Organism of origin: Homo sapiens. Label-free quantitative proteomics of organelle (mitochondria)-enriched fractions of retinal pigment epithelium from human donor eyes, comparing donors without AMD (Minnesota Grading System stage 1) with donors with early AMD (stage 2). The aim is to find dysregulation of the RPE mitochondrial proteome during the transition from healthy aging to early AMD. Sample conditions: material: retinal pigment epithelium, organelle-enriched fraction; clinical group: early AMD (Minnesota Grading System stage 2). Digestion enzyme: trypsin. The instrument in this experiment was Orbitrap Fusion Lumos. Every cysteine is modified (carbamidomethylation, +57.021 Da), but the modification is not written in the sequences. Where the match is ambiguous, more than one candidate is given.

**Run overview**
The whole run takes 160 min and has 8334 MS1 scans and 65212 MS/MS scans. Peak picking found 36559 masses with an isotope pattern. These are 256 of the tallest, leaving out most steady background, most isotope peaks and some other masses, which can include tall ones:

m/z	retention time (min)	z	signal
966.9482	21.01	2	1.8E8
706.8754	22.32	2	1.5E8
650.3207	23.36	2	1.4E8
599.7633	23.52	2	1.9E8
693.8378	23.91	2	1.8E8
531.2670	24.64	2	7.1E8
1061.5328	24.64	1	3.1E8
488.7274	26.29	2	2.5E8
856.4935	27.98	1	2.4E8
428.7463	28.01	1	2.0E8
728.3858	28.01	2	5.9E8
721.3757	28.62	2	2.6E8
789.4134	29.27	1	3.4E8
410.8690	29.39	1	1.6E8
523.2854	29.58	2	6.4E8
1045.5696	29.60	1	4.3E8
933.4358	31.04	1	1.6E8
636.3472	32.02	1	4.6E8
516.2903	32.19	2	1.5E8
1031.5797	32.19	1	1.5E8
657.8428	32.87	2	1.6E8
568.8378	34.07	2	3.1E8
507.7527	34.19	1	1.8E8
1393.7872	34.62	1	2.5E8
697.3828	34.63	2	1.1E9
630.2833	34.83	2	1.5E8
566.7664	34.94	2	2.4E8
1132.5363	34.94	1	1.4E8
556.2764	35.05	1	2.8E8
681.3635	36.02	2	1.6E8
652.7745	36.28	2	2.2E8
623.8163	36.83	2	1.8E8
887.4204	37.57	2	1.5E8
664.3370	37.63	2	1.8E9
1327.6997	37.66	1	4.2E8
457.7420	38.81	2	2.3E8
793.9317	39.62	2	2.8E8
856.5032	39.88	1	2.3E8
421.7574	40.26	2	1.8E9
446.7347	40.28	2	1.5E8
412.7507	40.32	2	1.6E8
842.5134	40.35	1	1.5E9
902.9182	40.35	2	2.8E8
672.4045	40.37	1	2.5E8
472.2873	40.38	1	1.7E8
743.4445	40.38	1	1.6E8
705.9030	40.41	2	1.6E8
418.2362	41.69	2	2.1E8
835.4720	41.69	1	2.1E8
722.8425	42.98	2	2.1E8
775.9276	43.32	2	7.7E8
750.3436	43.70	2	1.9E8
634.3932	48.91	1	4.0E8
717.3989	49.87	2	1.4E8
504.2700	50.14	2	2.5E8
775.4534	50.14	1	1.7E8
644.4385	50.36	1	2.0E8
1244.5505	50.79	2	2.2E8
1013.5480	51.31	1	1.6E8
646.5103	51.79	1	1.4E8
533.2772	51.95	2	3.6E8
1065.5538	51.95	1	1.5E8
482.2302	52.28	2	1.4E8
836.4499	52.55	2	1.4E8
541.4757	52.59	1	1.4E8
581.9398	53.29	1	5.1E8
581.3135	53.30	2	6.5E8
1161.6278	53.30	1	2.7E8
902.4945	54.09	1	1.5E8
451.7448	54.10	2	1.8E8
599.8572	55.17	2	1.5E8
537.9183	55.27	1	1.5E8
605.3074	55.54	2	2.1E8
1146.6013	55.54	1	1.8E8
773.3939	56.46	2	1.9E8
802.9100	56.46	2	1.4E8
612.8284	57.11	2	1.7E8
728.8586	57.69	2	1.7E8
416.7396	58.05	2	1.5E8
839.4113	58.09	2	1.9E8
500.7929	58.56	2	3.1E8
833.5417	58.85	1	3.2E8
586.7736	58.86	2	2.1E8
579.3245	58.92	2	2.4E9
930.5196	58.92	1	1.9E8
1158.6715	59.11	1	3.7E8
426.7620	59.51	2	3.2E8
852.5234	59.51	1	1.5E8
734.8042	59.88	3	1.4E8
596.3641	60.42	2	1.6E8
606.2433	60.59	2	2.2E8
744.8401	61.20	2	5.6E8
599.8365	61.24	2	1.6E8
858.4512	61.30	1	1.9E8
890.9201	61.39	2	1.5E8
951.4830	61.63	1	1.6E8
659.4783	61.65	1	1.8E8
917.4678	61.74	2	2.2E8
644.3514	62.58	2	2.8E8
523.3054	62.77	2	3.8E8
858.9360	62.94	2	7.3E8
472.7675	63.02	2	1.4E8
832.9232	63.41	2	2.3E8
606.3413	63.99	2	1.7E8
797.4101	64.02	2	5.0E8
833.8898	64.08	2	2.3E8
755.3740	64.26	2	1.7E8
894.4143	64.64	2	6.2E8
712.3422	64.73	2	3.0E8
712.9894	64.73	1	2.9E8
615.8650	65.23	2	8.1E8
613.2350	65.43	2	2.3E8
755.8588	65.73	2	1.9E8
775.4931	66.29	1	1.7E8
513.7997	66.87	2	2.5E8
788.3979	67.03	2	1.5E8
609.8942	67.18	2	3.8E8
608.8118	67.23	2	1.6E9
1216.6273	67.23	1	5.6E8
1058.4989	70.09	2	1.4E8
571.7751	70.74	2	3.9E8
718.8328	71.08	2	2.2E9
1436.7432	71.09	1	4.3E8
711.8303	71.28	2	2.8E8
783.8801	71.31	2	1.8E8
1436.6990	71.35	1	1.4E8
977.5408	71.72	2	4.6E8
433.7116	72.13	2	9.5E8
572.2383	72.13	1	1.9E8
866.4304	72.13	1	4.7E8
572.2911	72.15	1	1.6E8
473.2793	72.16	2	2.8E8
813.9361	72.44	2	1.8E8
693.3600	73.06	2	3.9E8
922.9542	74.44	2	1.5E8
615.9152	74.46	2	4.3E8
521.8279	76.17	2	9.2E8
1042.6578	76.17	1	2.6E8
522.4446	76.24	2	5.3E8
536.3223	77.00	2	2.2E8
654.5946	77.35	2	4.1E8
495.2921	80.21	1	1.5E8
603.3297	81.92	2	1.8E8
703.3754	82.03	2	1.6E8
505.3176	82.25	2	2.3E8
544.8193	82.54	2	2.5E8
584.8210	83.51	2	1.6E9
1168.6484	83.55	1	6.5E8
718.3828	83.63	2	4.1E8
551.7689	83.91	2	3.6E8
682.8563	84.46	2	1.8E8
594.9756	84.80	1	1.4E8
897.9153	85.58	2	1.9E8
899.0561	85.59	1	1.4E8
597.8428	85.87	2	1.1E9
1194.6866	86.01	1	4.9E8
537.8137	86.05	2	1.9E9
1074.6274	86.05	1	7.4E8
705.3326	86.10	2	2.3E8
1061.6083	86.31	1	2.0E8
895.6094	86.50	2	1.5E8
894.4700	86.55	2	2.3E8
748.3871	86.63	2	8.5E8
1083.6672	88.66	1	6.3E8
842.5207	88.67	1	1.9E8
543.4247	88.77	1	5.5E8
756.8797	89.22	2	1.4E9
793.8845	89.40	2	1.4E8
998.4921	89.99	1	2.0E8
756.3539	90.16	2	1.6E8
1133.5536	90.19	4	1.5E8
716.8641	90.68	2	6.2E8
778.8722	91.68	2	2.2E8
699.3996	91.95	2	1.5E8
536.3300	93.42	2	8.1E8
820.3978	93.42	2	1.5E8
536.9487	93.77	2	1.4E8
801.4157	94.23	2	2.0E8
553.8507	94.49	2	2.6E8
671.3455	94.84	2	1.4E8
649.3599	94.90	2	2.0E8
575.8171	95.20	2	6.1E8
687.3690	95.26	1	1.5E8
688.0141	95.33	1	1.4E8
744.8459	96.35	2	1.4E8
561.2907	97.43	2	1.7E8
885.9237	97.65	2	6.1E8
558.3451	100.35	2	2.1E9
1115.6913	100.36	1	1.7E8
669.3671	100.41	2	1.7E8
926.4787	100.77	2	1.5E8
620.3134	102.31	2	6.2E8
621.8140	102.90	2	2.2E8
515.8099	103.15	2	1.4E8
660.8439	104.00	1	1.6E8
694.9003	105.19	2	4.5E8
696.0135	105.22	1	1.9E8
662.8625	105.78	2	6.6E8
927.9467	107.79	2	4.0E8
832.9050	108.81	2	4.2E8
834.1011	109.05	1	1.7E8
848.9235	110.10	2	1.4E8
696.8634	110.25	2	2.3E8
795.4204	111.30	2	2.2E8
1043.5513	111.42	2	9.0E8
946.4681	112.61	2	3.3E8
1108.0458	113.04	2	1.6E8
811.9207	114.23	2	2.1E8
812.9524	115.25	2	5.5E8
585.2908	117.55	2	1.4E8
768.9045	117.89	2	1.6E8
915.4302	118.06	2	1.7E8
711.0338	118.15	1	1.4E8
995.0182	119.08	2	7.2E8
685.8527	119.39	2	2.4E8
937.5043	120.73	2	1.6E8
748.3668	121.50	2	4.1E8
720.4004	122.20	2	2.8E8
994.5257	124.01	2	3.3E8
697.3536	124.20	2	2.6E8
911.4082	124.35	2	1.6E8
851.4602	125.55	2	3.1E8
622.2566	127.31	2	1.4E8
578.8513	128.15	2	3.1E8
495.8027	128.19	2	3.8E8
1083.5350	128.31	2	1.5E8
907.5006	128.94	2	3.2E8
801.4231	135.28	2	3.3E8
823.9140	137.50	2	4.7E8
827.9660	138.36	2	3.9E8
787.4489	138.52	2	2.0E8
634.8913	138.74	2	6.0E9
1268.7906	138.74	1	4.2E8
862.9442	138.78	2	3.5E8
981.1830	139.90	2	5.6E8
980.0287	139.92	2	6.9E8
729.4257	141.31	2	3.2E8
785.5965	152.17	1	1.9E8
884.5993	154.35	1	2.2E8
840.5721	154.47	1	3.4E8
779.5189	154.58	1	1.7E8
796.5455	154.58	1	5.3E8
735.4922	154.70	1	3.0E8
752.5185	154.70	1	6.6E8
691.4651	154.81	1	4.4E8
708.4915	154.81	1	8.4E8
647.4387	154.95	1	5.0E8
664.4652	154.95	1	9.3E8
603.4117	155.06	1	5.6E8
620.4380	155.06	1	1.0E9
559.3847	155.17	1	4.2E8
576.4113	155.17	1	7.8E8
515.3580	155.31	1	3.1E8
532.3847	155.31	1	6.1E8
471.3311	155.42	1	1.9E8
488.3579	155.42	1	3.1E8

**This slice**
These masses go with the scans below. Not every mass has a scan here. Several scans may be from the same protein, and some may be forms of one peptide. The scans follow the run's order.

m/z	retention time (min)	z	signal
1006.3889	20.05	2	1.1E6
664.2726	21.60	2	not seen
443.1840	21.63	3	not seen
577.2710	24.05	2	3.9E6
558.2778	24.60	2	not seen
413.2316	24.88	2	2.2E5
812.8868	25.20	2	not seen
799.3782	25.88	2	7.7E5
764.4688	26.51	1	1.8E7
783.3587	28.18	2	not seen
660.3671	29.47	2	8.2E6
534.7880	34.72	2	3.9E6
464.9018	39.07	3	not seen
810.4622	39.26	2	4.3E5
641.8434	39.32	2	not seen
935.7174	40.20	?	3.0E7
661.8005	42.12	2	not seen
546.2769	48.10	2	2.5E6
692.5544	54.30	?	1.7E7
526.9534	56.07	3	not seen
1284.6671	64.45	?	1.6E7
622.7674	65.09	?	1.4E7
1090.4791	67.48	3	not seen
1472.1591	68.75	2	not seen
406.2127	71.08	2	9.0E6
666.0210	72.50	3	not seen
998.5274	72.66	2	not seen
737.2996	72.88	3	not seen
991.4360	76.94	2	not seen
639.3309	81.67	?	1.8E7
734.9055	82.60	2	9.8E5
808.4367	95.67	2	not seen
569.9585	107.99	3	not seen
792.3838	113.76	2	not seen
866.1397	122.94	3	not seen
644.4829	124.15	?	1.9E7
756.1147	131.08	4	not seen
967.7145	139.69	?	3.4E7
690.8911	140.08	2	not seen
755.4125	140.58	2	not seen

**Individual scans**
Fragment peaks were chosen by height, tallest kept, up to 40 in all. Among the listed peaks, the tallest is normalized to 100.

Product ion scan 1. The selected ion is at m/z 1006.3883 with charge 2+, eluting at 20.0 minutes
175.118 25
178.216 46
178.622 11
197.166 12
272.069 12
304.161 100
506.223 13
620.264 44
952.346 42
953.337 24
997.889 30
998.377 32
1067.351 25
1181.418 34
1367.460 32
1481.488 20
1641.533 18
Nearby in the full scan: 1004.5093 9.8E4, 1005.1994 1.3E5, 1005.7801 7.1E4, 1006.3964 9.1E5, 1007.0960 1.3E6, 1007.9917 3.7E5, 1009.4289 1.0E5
Ranked matches:
1. KLECNGENDCGDNSDER (almost certain, 99%)
Interpreted peaks: y1 = 175.118 | y2 = 304.161 | y4 = 506.223 | y5 = 620.264 | y8 = 952.346 | y9 = 1067.351 | y10 = 1181.418 | y12 = 1367.460 | y14 = 1641.533 | parent-NH3(2+) = 997.889

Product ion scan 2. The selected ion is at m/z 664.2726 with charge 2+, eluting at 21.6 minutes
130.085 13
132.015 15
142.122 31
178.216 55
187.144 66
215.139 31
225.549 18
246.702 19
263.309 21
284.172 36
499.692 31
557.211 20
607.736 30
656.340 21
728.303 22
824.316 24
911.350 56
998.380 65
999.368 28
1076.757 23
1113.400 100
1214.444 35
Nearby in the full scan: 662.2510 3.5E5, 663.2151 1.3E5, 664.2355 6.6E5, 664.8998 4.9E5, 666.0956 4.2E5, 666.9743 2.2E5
Ranked matches:
1. LTDSSCCGYHK (almost certain, 99%)
Interpreted peaks: y2 = 284.172 | y6 = 824.316 | y7 = 911.350 | y8 = 998.380 | y8(2+) = 499.692 | y9 = 1113.400 | y9(2+) = 557.211 | y10 = 1214.444 | y10(2+) = 607.736 | b2 = 215.139 | y1-NH3 = 130.085 | a2 = 187.144

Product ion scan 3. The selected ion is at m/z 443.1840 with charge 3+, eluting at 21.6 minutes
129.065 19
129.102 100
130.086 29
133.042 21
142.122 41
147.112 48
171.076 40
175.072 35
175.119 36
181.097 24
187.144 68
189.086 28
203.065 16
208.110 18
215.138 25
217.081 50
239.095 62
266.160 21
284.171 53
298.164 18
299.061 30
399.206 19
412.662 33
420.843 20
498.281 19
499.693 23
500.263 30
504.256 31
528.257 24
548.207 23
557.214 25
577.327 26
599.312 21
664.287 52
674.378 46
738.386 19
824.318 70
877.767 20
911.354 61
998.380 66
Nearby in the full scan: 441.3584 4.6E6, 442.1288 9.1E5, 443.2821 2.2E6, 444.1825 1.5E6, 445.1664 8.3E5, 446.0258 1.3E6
Same neutral mass as scan 2, at another charge and at about the same time. Shared peaks include scan 2's b2, y2, y6, y7, y8 and y8(2+).
Ranked matches:
1. LTDSSCCGYHK (almost certain, 99%)
Interpreted peaks: y1 = 147.112 | y2 = 284.171 | y4 = 504.256 | y5 = 664.287 | y6 = 824.318 | y6(2+) = 412.662 | y7 = 911.354 | y8 = 998.380 | y8(2+) = 499.693 | b2 = 215.138 | y1-H2O = 129.102 | y1-NH3 = 130.086 | y2-H2O = 266.160 | y9-H2O(2+) = 548.207 | a2 = 187.144 | internal SS = 175.072 | internal TD-CO = 189.086 | internal DS = 203.065 | internal TD = 217.081 | immonium C(cam) = 133.042

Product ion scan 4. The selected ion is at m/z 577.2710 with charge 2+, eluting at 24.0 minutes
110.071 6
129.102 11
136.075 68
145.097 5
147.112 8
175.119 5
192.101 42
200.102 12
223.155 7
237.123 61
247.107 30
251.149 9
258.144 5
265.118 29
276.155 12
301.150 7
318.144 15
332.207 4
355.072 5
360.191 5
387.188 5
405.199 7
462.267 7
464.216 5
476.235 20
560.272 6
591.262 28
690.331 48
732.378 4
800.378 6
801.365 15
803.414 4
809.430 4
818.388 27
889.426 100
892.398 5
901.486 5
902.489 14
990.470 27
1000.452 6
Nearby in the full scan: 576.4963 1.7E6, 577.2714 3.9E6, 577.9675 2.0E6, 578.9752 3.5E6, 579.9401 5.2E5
Ranked matches:
1. YTAQVDAEEK (almost certain, 99%)
Interpreted peaks: y1 = 147.112 | y2 = 276.155 | y3 = 405.199 | y4 = 476.235 | y5 = 591.262 | y6 = 690.331 | y7 = 818.388 | y8 = 889.426 | y9 = 990.470 | b2 = 265.118 | b4 = 464.216 | y1-H2O = 129.102 | y2-H2O = 258.144 | y3-H2O = 387.188 | y7-H2O = 800.378 | y7-NH3 = 801.365 | b2-H2O = 247.107 | b3-H2O = 318.144 | a2 = 237.123 | internal AQ = 200.102 | internal TAQ = 301.150 | immonium Y = 136.075

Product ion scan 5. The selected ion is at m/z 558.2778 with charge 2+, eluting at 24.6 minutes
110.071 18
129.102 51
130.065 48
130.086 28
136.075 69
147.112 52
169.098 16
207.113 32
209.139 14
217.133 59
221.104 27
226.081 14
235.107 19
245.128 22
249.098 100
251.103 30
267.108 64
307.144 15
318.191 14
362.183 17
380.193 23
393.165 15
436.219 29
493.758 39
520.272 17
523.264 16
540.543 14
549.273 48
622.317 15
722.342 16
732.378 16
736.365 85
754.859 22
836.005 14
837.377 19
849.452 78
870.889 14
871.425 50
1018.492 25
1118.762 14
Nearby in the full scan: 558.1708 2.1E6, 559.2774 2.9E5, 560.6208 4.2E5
Ranked matches:
1. EHINSVSAMK (almost certain, 99%)
Interpreted peaks: y1 = 147.112 | y4 = 436.219 | y6 = 622.317 | y7 = 736.365 | y8 = 849.452 | y9(2+) = 493.758 | b2 = 267.108 | b3 = 380.193 | y1-H2O = 129.102 | y1-NH3 = 130.086 | b2-H2O = 249.098 | b3-H2O = 362.183 | parent-H2O(2+) = 549.273 | immonium H = 110.071

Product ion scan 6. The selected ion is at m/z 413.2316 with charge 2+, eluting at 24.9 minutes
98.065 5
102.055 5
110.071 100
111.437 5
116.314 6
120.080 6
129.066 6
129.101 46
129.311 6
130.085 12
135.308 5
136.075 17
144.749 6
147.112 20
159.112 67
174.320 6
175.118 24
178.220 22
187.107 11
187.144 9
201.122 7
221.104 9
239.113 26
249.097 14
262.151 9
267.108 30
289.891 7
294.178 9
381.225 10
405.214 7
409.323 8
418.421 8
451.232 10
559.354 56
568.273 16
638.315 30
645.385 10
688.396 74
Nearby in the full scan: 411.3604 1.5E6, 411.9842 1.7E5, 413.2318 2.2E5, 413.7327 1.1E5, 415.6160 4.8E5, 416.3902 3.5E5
Ranked matches:
1. HEALLSR (almost certain, 99%)
Interpreted peaks: y1 = 175.118 | y2 = 262.151 | y5 = 559.354 | y6 = 688.396 | b2 = 267.108 | b4 = 451.232 | b2-H2O = 249.097 | a2 = 239.113 | internal LS = 201.122 | immonium E = 102.055 | immonium H = 110.071

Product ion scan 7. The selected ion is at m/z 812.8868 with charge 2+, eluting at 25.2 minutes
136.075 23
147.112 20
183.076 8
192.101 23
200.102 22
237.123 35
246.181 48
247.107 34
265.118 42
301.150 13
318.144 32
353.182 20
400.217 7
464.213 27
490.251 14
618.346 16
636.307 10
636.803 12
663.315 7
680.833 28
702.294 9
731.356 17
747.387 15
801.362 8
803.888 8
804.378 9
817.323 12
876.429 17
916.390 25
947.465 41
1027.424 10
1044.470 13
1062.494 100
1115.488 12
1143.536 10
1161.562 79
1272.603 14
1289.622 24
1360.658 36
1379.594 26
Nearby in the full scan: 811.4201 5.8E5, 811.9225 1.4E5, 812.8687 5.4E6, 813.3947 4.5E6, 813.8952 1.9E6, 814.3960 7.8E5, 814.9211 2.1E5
Relative to scan 4, the neutral mass is about 471.23 Da heavier. Shared peaks include scan 4's b2, b4 and y1. Shifted by that mass: that scan's y2 to 747.387 (y6 here), y3 to 876.429 (y7 here), y4 to 947.465 (y8 here), y5 to 1062.494 (y9 here), y6 to 1161.562 (y10 here).
Ranked matches:
1. YTAQVDAEEKEDVK (almost certain, 99%)
Interpreted peaks: y1 = 147.112 | y2 = 246.181 | y4 = 490.251 | y5 = 618.346 | y6 = 747.387 | y7 = 876.429 | y8 = 947.465 | y9 = 1062.494 | y10 = 1161.562 | y11 = 1289.622 | y12 = 1360.658 | y12(2+) = 680.833 | y13(2+) = 731.356 | b2 = 265.118 | b4 = 464.213 | b12 = 1379.594 | y11-NH3 = 1272.603 | y11-H2O(2+) = 636.307 | y11-NH3(2+) = 636.803 | b2-H2O = 247.107 | b3-H2O = 318.144 | a2 = 237.123 | parent-H2O(2+) = 803.888 | parent-NH3(2+) = 804.378 | internal AQ = 200.102 | internal TAQ = 301.150 | internal TAQV = 400.217 | immonium Y = 136.075

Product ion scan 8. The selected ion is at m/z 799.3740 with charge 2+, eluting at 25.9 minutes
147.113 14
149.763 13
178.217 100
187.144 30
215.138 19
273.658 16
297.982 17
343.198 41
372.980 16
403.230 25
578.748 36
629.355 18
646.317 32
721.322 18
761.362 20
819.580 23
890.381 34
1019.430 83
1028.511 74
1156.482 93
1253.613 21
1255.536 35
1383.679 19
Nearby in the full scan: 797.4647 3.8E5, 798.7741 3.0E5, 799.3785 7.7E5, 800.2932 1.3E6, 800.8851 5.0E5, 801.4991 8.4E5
Ranked matches:
1. TLQVHEEDQDVER (almost certain, 99%)
Interpreted peaks: y3 = 403.230 | y5 = 646.317 | y7 = 890.381 | y8 = 1019.430 | y9 = 1156.482 | y9(2+) = 578.748 | y10 = 1255.536 | b2 = 215.138 | b3 = 343.198 | a2 = 187.144

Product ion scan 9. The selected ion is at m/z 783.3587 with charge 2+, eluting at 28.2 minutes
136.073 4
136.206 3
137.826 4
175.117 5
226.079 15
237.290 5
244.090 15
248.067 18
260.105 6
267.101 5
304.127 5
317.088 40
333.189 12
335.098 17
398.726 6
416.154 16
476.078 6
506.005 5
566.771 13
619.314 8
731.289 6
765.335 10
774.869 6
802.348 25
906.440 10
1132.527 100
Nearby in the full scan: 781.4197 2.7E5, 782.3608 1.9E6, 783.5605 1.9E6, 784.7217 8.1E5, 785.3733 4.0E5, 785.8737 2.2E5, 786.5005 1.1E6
Ranked matches:
1. SCSVPEGMVCKPSK (highly likely, 90%)
Interpreted peaks: y5 = 619.314 | y8 = 906.440 | y10 = 1132.527 | y10(2+) = 566.771 | b2 = 248.067 | b3 = 335.098 | b3-H2O = 317.088 | b4-H2O = 416.154 | internal VC = 260.105

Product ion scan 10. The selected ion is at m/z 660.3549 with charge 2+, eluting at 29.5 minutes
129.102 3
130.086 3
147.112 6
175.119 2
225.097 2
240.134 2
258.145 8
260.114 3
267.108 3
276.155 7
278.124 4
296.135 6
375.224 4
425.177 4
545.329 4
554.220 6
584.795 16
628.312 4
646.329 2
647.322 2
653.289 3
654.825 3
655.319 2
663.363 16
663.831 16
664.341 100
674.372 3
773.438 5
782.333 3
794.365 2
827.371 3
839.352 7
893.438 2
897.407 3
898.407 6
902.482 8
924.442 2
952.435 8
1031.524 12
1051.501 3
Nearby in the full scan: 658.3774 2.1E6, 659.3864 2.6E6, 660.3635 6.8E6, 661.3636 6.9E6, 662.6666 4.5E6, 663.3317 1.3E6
Ranked matches: not identified

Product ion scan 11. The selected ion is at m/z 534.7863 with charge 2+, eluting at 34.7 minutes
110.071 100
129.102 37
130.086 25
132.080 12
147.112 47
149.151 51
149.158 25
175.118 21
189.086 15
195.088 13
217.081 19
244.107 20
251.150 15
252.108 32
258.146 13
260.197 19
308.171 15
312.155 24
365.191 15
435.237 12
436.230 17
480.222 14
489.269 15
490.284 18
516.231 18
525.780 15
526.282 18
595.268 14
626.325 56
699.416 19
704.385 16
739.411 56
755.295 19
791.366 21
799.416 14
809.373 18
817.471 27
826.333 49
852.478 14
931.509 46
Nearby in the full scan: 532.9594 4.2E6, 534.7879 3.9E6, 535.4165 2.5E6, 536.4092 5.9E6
Ranked matches:
1. HNIVDETLK (almost certain, 99%)
Interpreted peaks: y1 = 147.112 | y2 = 260.197 | y4 = 490.284 | y6 = 704.385 | y7 = 817.471 | y8 = 931.509 | b2 = 252.108 | b3 = 365.191 | b7 = 809.373 | y1-H2O = 129.102 | y1-NH3 = 130.086 | b7-H2O = 791.366 | parent-H2O(2+) = 525.780 | parent-NH3(2+) = 526.282 | immonium H = 110.071

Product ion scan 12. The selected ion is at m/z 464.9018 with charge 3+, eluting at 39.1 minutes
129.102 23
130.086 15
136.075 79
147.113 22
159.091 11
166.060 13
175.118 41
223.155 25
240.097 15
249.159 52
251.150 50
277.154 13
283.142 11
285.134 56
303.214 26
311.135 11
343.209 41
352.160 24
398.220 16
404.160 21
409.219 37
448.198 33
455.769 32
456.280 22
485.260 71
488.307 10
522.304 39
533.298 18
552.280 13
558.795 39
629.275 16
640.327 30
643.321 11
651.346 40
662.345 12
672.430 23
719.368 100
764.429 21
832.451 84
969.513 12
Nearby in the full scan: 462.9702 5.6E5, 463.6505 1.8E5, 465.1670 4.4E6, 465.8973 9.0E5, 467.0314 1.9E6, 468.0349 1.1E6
Ranked matches:
1. CKDPQLEIAYR (almost certain, 99%)
Interpreted peaks: y1 = 175.118 | y3 = 409.219 | y4 = 522.304 | y5 = 651.346 | y6 = 764.429 | b3 = 404.160 | b5 = 629.275 | immonium Y = 136.075

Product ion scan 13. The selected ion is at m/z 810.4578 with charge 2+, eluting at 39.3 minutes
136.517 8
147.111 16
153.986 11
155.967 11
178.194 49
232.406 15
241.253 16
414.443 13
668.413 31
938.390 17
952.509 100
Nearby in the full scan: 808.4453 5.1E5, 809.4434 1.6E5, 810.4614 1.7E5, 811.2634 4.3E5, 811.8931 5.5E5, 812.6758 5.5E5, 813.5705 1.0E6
Ranked matches:
1. KLQQGIPPSGPAGELK (about even, 60%)
2. another sequence or form (about even, 40%)
Interpreted peaks: y1 = 147.111 | y10 = 952.509 | b6 = 668.413

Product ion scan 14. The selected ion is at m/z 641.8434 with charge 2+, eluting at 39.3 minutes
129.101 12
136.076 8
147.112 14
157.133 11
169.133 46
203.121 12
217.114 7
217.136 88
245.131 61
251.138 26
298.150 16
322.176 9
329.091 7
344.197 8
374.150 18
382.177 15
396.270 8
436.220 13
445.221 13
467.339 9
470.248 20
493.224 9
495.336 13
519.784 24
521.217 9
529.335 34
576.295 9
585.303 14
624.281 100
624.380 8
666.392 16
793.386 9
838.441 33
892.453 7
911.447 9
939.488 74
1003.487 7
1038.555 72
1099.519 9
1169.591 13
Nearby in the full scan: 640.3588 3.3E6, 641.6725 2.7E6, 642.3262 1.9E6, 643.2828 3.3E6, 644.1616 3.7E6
Ranked matches:
1. IMVTGDHPITAK (almost certain, 99%)
Interpreted peaks: y1 = 147.112 | y5 = 529.335 | y6 = 666.392 | y8 = 838.441 | y9 = 939.488 | y9(2+) = 470.248 | y10 = 1038.555 | y10(2+) = 519.784 | y11 = 1169.591 | y11(2+) = 585.303 | b2 = 245.131 | b3 = 344.197 | y1-H2O = 129.101 | y11-H2O(2+) = 576.295 | a2 = 217.136

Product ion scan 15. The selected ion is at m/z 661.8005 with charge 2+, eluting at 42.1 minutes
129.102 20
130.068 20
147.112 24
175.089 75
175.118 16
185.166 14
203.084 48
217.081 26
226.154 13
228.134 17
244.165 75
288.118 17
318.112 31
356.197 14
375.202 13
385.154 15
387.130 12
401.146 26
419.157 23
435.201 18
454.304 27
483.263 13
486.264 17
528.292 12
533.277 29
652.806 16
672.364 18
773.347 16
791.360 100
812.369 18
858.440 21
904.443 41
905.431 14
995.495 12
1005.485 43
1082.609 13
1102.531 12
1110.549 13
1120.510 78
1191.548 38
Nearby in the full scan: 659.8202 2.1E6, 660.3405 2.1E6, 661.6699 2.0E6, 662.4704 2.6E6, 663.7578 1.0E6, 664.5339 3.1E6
Ranked matches:
1. MADTIEEGTMPK (almost certain, 99%)
Interpreted peaks: y1 = 147.112 | y2 = 244.165 | y3 = 375.202 | y5 = 533.277 | y7 = 791.360 | y8 = 904.443 | y9 = 1005.485 | y10 = 1120.510 | y11 = 1191.548 | b2 = 203.084 | b3 = 318.112 | b4 = 419.157 | y1-H2O = 129.102 | y2-H2O = 226.154 | y7-H2O = 773.347 | b4-H2O = 401.146 | a2 = 175.089 | parent-H2O(2+) = 652.806 | internal DT = 217.081 | internal ADT = 288.118

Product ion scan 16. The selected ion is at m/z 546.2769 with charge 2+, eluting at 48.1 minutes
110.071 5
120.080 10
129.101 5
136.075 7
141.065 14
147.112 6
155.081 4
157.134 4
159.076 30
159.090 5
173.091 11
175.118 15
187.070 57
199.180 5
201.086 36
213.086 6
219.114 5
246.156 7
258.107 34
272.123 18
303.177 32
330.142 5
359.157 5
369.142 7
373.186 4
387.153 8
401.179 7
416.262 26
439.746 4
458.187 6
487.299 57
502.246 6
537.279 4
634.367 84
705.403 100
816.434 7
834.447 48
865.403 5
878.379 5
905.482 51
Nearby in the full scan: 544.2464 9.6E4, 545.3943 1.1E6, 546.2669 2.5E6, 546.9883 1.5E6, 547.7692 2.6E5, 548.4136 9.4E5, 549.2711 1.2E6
Ranked matches:
1. GEAEAFAIGAR (almost certain, 99%)
Interpreted peaks: y1 = 175.118 | y2 = 246.156 | y3 = 303.177 | y4 = 416.262 | y5 = 487.299 | y6 = 634.367 | y7 = 705.403 | y8 = 834.447 | y9 = 905.482 | b2 = 187.070 | b3 = 258.107 | b4 = 387.153 | b5 = 458.187 | y8-H2O = 816.434 | b4-H2O = 369.142 | a2 = 159.076 | a4 = 359.157 | internal EA-CO = 173.091 | internal EA = 201.086 | internal AF = 219.114 | internal AEA = 272.123 | immonium F = 120.080

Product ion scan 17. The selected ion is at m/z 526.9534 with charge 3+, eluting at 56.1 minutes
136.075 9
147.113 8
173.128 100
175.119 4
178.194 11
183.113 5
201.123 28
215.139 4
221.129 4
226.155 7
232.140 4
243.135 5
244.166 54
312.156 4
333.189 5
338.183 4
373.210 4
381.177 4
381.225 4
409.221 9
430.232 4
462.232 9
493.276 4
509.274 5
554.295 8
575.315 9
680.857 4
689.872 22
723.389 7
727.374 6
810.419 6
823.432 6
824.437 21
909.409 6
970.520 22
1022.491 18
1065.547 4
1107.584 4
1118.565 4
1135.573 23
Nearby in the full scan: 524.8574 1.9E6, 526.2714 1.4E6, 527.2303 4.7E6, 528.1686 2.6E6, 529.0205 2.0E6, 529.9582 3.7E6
Ranked matches:
1. SLATVHPDSSNLIPK (highly likely, 90%)
Interpreted peaks: y1 = 147.113 | y2 = 244.166 | y9 = 970.520 | y10 = 1107.584 | y10(2+) = 554.295 | y13(2+) = 689.872 | b2 = 201.123 | b4 = 373.210 | y2-H2O = 226.155 | y13-H2O(2+) = 680.857 | b2-H2O = 183.113 | a2 = 173.128 | internal TVH = 338.183 | internal ATVH = 409.221
Likely also present: EVTFLEASR, charge 2, m/z 526.27; its peaks: y1 = 175.119 | y3 = 333.189 | y4 = 462.232 | y5 = 575.315 | y7 = 823.432

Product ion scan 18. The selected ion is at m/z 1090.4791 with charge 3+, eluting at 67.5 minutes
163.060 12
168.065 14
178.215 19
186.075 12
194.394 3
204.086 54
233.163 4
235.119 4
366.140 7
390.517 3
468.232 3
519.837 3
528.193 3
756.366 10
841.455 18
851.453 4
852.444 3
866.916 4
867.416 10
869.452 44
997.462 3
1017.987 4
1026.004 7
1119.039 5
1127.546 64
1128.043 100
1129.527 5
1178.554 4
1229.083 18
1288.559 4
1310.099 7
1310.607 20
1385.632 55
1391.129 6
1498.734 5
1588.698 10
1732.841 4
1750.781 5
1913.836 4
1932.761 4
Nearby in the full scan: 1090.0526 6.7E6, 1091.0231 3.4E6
Ranked matches: no reliable match

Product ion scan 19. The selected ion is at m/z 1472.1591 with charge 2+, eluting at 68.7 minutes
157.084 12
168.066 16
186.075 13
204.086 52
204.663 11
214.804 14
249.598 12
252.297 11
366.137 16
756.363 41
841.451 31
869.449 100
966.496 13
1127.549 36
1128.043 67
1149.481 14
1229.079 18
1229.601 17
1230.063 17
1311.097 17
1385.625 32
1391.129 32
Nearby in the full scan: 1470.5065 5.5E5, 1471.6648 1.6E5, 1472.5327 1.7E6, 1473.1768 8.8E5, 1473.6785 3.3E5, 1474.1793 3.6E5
Ranked matches: unassigned

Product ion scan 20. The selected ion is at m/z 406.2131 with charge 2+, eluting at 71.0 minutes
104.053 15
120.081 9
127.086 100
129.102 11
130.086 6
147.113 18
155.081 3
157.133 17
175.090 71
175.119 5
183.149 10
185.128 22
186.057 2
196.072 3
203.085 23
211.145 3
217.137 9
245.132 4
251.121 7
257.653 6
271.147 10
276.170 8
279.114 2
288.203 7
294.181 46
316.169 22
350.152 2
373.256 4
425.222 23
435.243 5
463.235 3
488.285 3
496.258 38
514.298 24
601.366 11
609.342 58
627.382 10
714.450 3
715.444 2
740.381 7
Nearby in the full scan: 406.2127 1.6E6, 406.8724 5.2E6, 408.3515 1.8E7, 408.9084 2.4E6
Ranked matches:
1. AMLAMFK (almost certain, 99%)
Interpreted peaks: y1 = 147.113 | y2 = 294.181 | y3 = 425.222 | y4 = 496.258 | y5 = 609.342 | y6 = 740.381 | b2 = 203.085 | b3 = 316.169 | y1-H2O = 129.102 | y1-NH3 = 130.086 | y2-H2O = 276.170 | a2 = 175.090 | internal LA-CO = 157.133 | internal LA = 185.128 | internal ML-CO = 217.137 | internal ML = 245.132 | internal MF-CO = 251.121 | internal MF = 279.114 | internal AMF = 350.152 | internal LAMF = 463.235 | immonium M = 104.053 | immonium F = 120.081

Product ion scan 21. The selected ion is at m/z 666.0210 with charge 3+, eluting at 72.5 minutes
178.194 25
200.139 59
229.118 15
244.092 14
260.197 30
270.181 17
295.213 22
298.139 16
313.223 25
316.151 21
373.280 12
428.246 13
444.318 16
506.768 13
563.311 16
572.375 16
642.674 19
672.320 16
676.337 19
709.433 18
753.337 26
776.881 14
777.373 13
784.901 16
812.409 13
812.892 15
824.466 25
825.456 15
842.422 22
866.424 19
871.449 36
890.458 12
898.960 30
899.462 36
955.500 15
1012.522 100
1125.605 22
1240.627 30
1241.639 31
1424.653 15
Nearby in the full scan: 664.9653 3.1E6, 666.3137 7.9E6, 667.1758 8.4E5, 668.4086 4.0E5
Ranked matches:
1. AKLDSLQDIGMDHQALLK (almost certain, 99%)
Interpreted peaks: y2 = 260.197 | y3 = 373.280 | y4 = 444.318 | y5 = 572.375 | y6 = 709.433 | y7 = 824.466 | y8 = 955.500 | y9 = 1012.522 | y9(2+) = 506.768 | y10 = 1125.605 | y10(2+) = 563.311 | y11 = 1240.627 | y14(2+) = 784.901 | y15(2+) = 842.422 | y16(2+) = 898.960 | b2 = 200.139 | b3 = 313.223 | b4 = 428.246 | b8 = 871.449 | b14(2+) = 776.881 | y12-NH3(2+) = 676.337 | y16-NH3(2+) = 890.458 | b3-H2O = 295.213 | internal LD = 229.118 | internal QD = 244.092 | internal LDS-H2O = 298.139 | internal LDS = 316.151 | y16(2+) iso1 = 899.462 | y11 iso1 = 1241.639

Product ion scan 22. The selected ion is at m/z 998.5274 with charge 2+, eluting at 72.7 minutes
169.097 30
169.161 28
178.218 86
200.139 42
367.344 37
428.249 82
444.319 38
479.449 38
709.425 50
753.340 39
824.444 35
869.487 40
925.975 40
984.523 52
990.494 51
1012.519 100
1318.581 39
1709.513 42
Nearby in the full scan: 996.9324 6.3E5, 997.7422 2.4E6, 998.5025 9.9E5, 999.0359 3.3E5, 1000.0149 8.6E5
The same neutral mass as scan 21, in a different charge state and at about the same time. Recurring here: that scan's b2, b4, y4, y6 and y9.
Ranked matches:
1. AKLDSLQDIGMDHQALLK (highly likely, 90%)
Interpreted peaks: y4 = 444.319 | y6 = 709.425 | y9 = 1012.519 | b2 = 200.139 | b4 = 428.249 | b9 = 984.523

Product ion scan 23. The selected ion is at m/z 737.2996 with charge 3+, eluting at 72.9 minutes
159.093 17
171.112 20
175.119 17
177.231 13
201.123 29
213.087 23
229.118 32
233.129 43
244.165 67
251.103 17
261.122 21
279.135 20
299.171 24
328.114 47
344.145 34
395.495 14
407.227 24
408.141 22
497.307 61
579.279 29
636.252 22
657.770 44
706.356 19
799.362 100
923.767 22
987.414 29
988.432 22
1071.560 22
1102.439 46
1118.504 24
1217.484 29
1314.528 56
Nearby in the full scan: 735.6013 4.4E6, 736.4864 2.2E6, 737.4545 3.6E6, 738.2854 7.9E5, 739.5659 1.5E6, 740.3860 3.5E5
Ranked matches:
1. VEDYEPYPDDGMGYGDYPK (almost certain, 99%)
Interpreted peaks: y2 = 244.165 | y3 = 407.227 | y5 = 579.279 | y7 = 799.362 | y9 = 987.414 | y10 = 1102.439 | y11 = 1217.484 | y12 = 1314.528 | y12(2+) = 657.770 | b2 = 229.118 | b3 = 344.145 | b5 = 636.252 | a2 = 201.123 | internal PD = 213.087 | internal PY-CO = 233.129 | internal PY = 261.122 | internal PDD = 328.114 | internal EDY = 408.141

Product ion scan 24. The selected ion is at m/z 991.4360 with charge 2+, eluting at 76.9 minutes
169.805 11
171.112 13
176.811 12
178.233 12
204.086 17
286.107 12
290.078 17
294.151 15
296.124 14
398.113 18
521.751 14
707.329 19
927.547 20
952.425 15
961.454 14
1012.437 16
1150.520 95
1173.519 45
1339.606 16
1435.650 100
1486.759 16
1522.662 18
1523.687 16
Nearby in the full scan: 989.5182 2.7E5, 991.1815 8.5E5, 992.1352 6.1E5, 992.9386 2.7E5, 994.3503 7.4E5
Ranked matches:
1. GLECSPSTPTMNSYFYK (highly likely, 90%)
Interpreted peaks: y5 = 707.329 | y7 = 952.425 | y9 = 1150.520 | y12 = 1435.650 | y13 = 1522.662 | b2 = 171.112 | b10-H2O = 1012.437 | internal EC = 290.078

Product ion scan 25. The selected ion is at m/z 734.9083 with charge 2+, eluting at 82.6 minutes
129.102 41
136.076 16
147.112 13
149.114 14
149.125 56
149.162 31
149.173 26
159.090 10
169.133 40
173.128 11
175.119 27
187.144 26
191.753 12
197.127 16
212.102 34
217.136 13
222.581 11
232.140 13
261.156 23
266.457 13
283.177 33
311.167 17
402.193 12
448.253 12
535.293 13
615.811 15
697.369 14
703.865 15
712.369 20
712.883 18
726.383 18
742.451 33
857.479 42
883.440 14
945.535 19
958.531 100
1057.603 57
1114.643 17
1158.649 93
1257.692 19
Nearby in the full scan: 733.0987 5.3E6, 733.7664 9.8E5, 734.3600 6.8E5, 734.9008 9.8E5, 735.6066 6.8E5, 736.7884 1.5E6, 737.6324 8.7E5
Ranked matches:
1. GGPVTVTDANLVLGR (almost certain, 99%)
Interpreted peaks: y1 = 175.119 | y2 = 232.140 | y7 = 742.451 | y8 = 857.479 | y9 = 958.531 | y10 = 1057.603 | y11 = 1158.649 | y12 = 1257.692 | b3 = 212.102 | b4 = 311.167 | a4 = 283.177 | parent-NH3(2+) = 726.383 | internal PV-CO = 169.133 | internal PV = 197.127

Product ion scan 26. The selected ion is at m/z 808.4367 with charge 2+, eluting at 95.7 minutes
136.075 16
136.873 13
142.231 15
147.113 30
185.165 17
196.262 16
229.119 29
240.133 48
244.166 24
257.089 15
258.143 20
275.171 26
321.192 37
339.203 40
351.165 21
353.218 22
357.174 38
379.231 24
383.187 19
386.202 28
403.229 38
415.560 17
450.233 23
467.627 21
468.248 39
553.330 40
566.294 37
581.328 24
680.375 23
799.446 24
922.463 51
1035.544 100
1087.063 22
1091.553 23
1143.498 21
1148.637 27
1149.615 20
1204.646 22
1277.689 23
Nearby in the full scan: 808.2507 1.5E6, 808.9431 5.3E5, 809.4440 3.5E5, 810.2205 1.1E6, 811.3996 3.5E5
Ranked matches:
1. (pyro)-QKVEILNELYQQK (almost certain, 99%)
Interpreted peaks: y1 = 147.113 | y2 = 275.171 | y3 = 403.229 | y4 = 566.294 | y7 = 922.463 | y8 = 1035.544 | y9 = 1148.637 | y10 = 1277.689 | b2 = 240.133 | b3 = 339.203 | b4 = 468.248 | b5 = 581.328 | y2-NH3 = 258.143 | y3-NH3 = 386.202 | b3-H2O = 321.192 | b4-H2O = 450.233 | parent-H2O(2+) = 799.446 | internal VE = 229.119 | immonium Y = 136.075

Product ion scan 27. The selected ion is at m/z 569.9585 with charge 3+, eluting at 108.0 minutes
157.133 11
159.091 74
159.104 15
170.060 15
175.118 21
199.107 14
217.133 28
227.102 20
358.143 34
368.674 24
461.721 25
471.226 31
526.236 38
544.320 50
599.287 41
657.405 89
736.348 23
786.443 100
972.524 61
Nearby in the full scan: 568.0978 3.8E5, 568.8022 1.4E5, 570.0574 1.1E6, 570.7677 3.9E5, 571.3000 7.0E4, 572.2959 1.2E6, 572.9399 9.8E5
Ranked matches: no peptide assigned

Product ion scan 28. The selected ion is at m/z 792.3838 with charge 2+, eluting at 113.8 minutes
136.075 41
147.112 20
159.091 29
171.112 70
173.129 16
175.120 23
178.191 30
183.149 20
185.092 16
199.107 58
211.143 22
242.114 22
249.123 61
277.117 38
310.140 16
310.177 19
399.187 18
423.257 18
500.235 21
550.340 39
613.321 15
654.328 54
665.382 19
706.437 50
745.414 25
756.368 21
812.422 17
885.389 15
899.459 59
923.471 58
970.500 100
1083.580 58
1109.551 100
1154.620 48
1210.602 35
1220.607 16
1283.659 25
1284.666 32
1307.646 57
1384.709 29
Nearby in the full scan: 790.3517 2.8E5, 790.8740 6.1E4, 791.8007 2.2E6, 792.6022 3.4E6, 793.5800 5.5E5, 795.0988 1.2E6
Ranked matches:
1. FEPTWEELELYK (almost certain, 99%)
Interpreted peaks: y1 = 147.112 | y2 = 310.177 | y3 = 423.257 | y5 = 665.382 | y7 = 923.471 | y8 = 1109.551 | y9 = 1210.602 | y10 = 1307.646 | y10(2+) = 654.328 | b2 = 277.117 | a2 = 249.123 | immonium Y = 136.075 | immonium W = 159.091
Likely also present: TPTEALASFDYIVR, charge 2, m/z 791.91; its peaks: y1 = 175.120 | b2 = 199.107 | b5 = 500.235 | b6 = 613.321 | y7 = 899.459 | y8 = 970.500 | y9 = 1083.580 | y10 = 1154.620 | y11 = 1283.659 | y12 = 1384.709

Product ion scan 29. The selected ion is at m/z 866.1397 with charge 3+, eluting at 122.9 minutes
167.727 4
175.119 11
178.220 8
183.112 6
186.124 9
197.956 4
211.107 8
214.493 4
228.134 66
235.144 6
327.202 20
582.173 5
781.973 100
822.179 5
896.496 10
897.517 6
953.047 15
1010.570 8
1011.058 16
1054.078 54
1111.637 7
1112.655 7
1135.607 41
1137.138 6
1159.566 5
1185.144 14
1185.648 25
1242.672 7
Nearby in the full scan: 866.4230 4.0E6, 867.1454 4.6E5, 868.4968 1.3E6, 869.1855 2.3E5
Ranked matches:
1. INVYSDLNDPVVRPLGSENLLLR (highly likely, 90%)
Interpreted peaks: y1 = 175.119 | y10 = 1111.637 | y14(2+) = 781.973 | y17(2+) = 953.047 | y18(2+) = 1010.570 | y19(2+) = 1054.078 | y20(2+) = 1135.607 | y21(2+) = 1185.144 | b2 = 228.134 | b3 = 327.202 | b2-NH3 = 211.107 | y21(2+) iso1 = 1185.648

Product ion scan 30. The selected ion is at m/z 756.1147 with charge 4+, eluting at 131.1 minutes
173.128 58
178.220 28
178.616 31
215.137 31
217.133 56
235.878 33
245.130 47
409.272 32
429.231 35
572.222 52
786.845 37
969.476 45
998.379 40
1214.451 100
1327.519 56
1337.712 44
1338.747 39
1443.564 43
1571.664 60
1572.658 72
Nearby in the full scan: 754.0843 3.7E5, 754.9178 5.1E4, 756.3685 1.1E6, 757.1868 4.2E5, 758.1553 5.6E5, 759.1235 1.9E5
Ranked matches:
1. LSSIDGLHQISSIVPFLTDSSCCGYHK (about even, 60%)
2. another sequence or form (about even, 40%)
Interpreted peaks: y8 = 998.379 | y10 = 1214.451 | y11 = 1327.519 | y13 = 1571.664 | a2 = 173.128 | y13 iso1 = 1572.658

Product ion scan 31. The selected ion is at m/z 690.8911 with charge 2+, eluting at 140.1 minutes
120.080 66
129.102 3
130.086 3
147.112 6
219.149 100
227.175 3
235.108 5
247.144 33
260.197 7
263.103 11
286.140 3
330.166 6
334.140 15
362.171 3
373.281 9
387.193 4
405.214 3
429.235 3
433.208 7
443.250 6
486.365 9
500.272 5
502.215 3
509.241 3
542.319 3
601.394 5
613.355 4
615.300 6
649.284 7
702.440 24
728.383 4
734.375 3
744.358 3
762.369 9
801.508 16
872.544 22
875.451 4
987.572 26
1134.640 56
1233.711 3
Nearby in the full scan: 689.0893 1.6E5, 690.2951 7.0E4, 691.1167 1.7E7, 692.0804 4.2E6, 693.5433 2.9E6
Ranked matches:
1. FVFDAVTDIIIK (almost certain, 99%)
Interpreted peaks: y1 = 147.112 | y2 = 260.197 | y3 = 373.281 | y4 = 486.365 | y5 = 601.394 | y6 = 702.440 | y7 = 801.508 | y8 = 872.544 | y9 = 987.572 | y10 = 1134.640 | y11 = 1233.711 | b2 = 247.144 | b4 = 509.241 | y1-H2O = 129.102 | y1-NH3 = 130.086 | a2 = 219.149 | internal II = 227.175 | internal FD-CO = 235.108 | internal FD = 263.103 | internal DAV = 286.140 | internal TDI = 330.166 | internal FDA = 334.140 | internal VFD = 362.171 | internal VTDI = 429.235 | internal VFDA = 433.208 | internal TDII = 443.250 | immonium F = 120.080

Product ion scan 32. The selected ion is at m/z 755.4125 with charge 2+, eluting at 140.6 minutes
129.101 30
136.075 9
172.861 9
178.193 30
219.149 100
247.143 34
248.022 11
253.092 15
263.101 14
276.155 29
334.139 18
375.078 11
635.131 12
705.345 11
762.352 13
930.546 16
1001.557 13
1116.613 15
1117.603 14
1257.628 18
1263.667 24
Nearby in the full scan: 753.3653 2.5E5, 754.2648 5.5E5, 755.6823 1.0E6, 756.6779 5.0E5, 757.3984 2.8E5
Against scan 31, this peptide measures about 129.04 Da heavier. Shared peaks include scan 31's b2. Shifted by that mass: scan 31's y1 to 276.155 (y2 here), y7 to 930.546 (y8 here), y9 to 1116.613 (y10 here), y10 to 1263.667 (y11 here).
Ranked matches:
1. FVFDAVTDIIIKE (highly likely, 90%)
Interpreted peaks: y2 = 276.155 | y8 = 930.546 | y10 = 1116.613 | y11 = 1263.667 | b2 = 247.143 | a2 = 219.149 | internal FD = 263.101 | internal FDA = 334.139

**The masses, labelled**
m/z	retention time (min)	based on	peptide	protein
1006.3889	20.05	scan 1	KLECNGENDCGDNSDER	C6
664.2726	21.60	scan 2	LTDSSCCGYHK	SEL1L3
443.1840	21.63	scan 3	LTDSSCCGYHK	SEL1L3
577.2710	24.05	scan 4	YTAQVDAEEK	ATP5PD
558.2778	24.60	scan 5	EHINSVSAMK	DYNC1H1
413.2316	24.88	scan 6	HEALLSR	ABCB6 (or a close relative)
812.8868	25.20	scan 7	YTAQVDAEEKEDVK	ATP5PD
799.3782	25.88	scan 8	TLQVHEEDQDVER	ABCB6
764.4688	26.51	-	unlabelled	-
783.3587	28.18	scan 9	SCSVPEGMVCKPSK	NOG
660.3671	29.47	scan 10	unlabelled	-
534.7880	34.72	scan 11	HNIVDETLK	MOSPD2
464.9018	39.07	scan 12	CKDPQLEIAYR	SMOC2
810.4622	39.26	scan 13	KLQQGIPPSGPAGELK (uncertain)	NUCB2, if the peptide is right
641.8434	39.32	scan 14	IMVTGDHPITAK	ATP1A1 (or a close relative)
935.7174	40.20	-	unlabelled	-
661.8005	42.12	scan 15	MADTIEEGTMPK	GNAT1
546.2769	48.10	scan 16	GEAEAFAIGAR	FLOT1
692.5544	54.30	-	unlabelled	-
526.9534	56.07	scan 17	SLATVHPDSSNLIPK	SFXN4
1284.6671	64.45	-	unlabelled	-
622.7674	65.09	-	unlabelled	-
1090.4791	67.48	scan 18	unlabelled	-
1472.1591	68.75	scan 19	unlabelled	-
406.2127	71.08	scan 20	AMLAMFK	RRH
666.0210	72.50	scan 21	AKLDSLQDIGMDHQALLK	NUCB2
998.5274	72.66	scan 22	AKLDSLQDIGMDHQALLK	NUCB2
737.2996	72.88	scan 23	VEDYEPYPDDGMGYGDYPK	NDUFB8
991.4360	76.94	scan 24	GLECSPSTPTMNSYFYK	VAC14
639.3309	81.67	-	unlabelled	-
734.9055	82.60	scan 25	GGPVTVTDANLVLGR	OPLAH
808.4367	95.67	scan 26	(pyro)-QKVEILNELYQQK	MIA3
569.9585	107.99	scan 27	unlabelled	-
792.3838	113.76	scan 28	FEPTWEELELYK	POFUT2
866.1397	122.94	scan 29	INVYSDLNDPVVRPLGSENLLLR	ATP11A
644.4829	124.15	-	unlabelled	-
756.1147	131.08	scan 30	LSSIDGLHQISSIVPFLTDSSCCGYHK (uncertain)	SEL1L3, if the peptide is right
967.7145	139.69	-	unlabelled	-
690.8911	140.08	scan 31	FVFDAVTDIIIK	GNAT1 (or a close relative)
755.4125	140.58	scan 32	FVFDAVTDIIIKE	GNAT1 (or a close relative)

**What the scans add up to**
- Scans 4 and 7: 2 peptides of ATP synthase peripheral stalk subunit d, mitochondrial (ATP5PD, O75947). These scans cover residues 86-99 of its 161 residues.
- Scans 6 and 8: 2 peptides of ATP-binding cassette sub-family B member 6 (ABCB6, Q9NP58). These scans cover residues 215-227 and 808-814 of its 842 residues. 1 of the peptides could also come from a close relative.
- Scans 15, 31 and 32: 3 peptides of Guanine nucleotide-binding protein G(t) subunit alpha-1 (GNAT1, P11488). These scans cover residues 106-117 and 330-342 of its 350 residues. 2 of the peptides could also come from a close relative.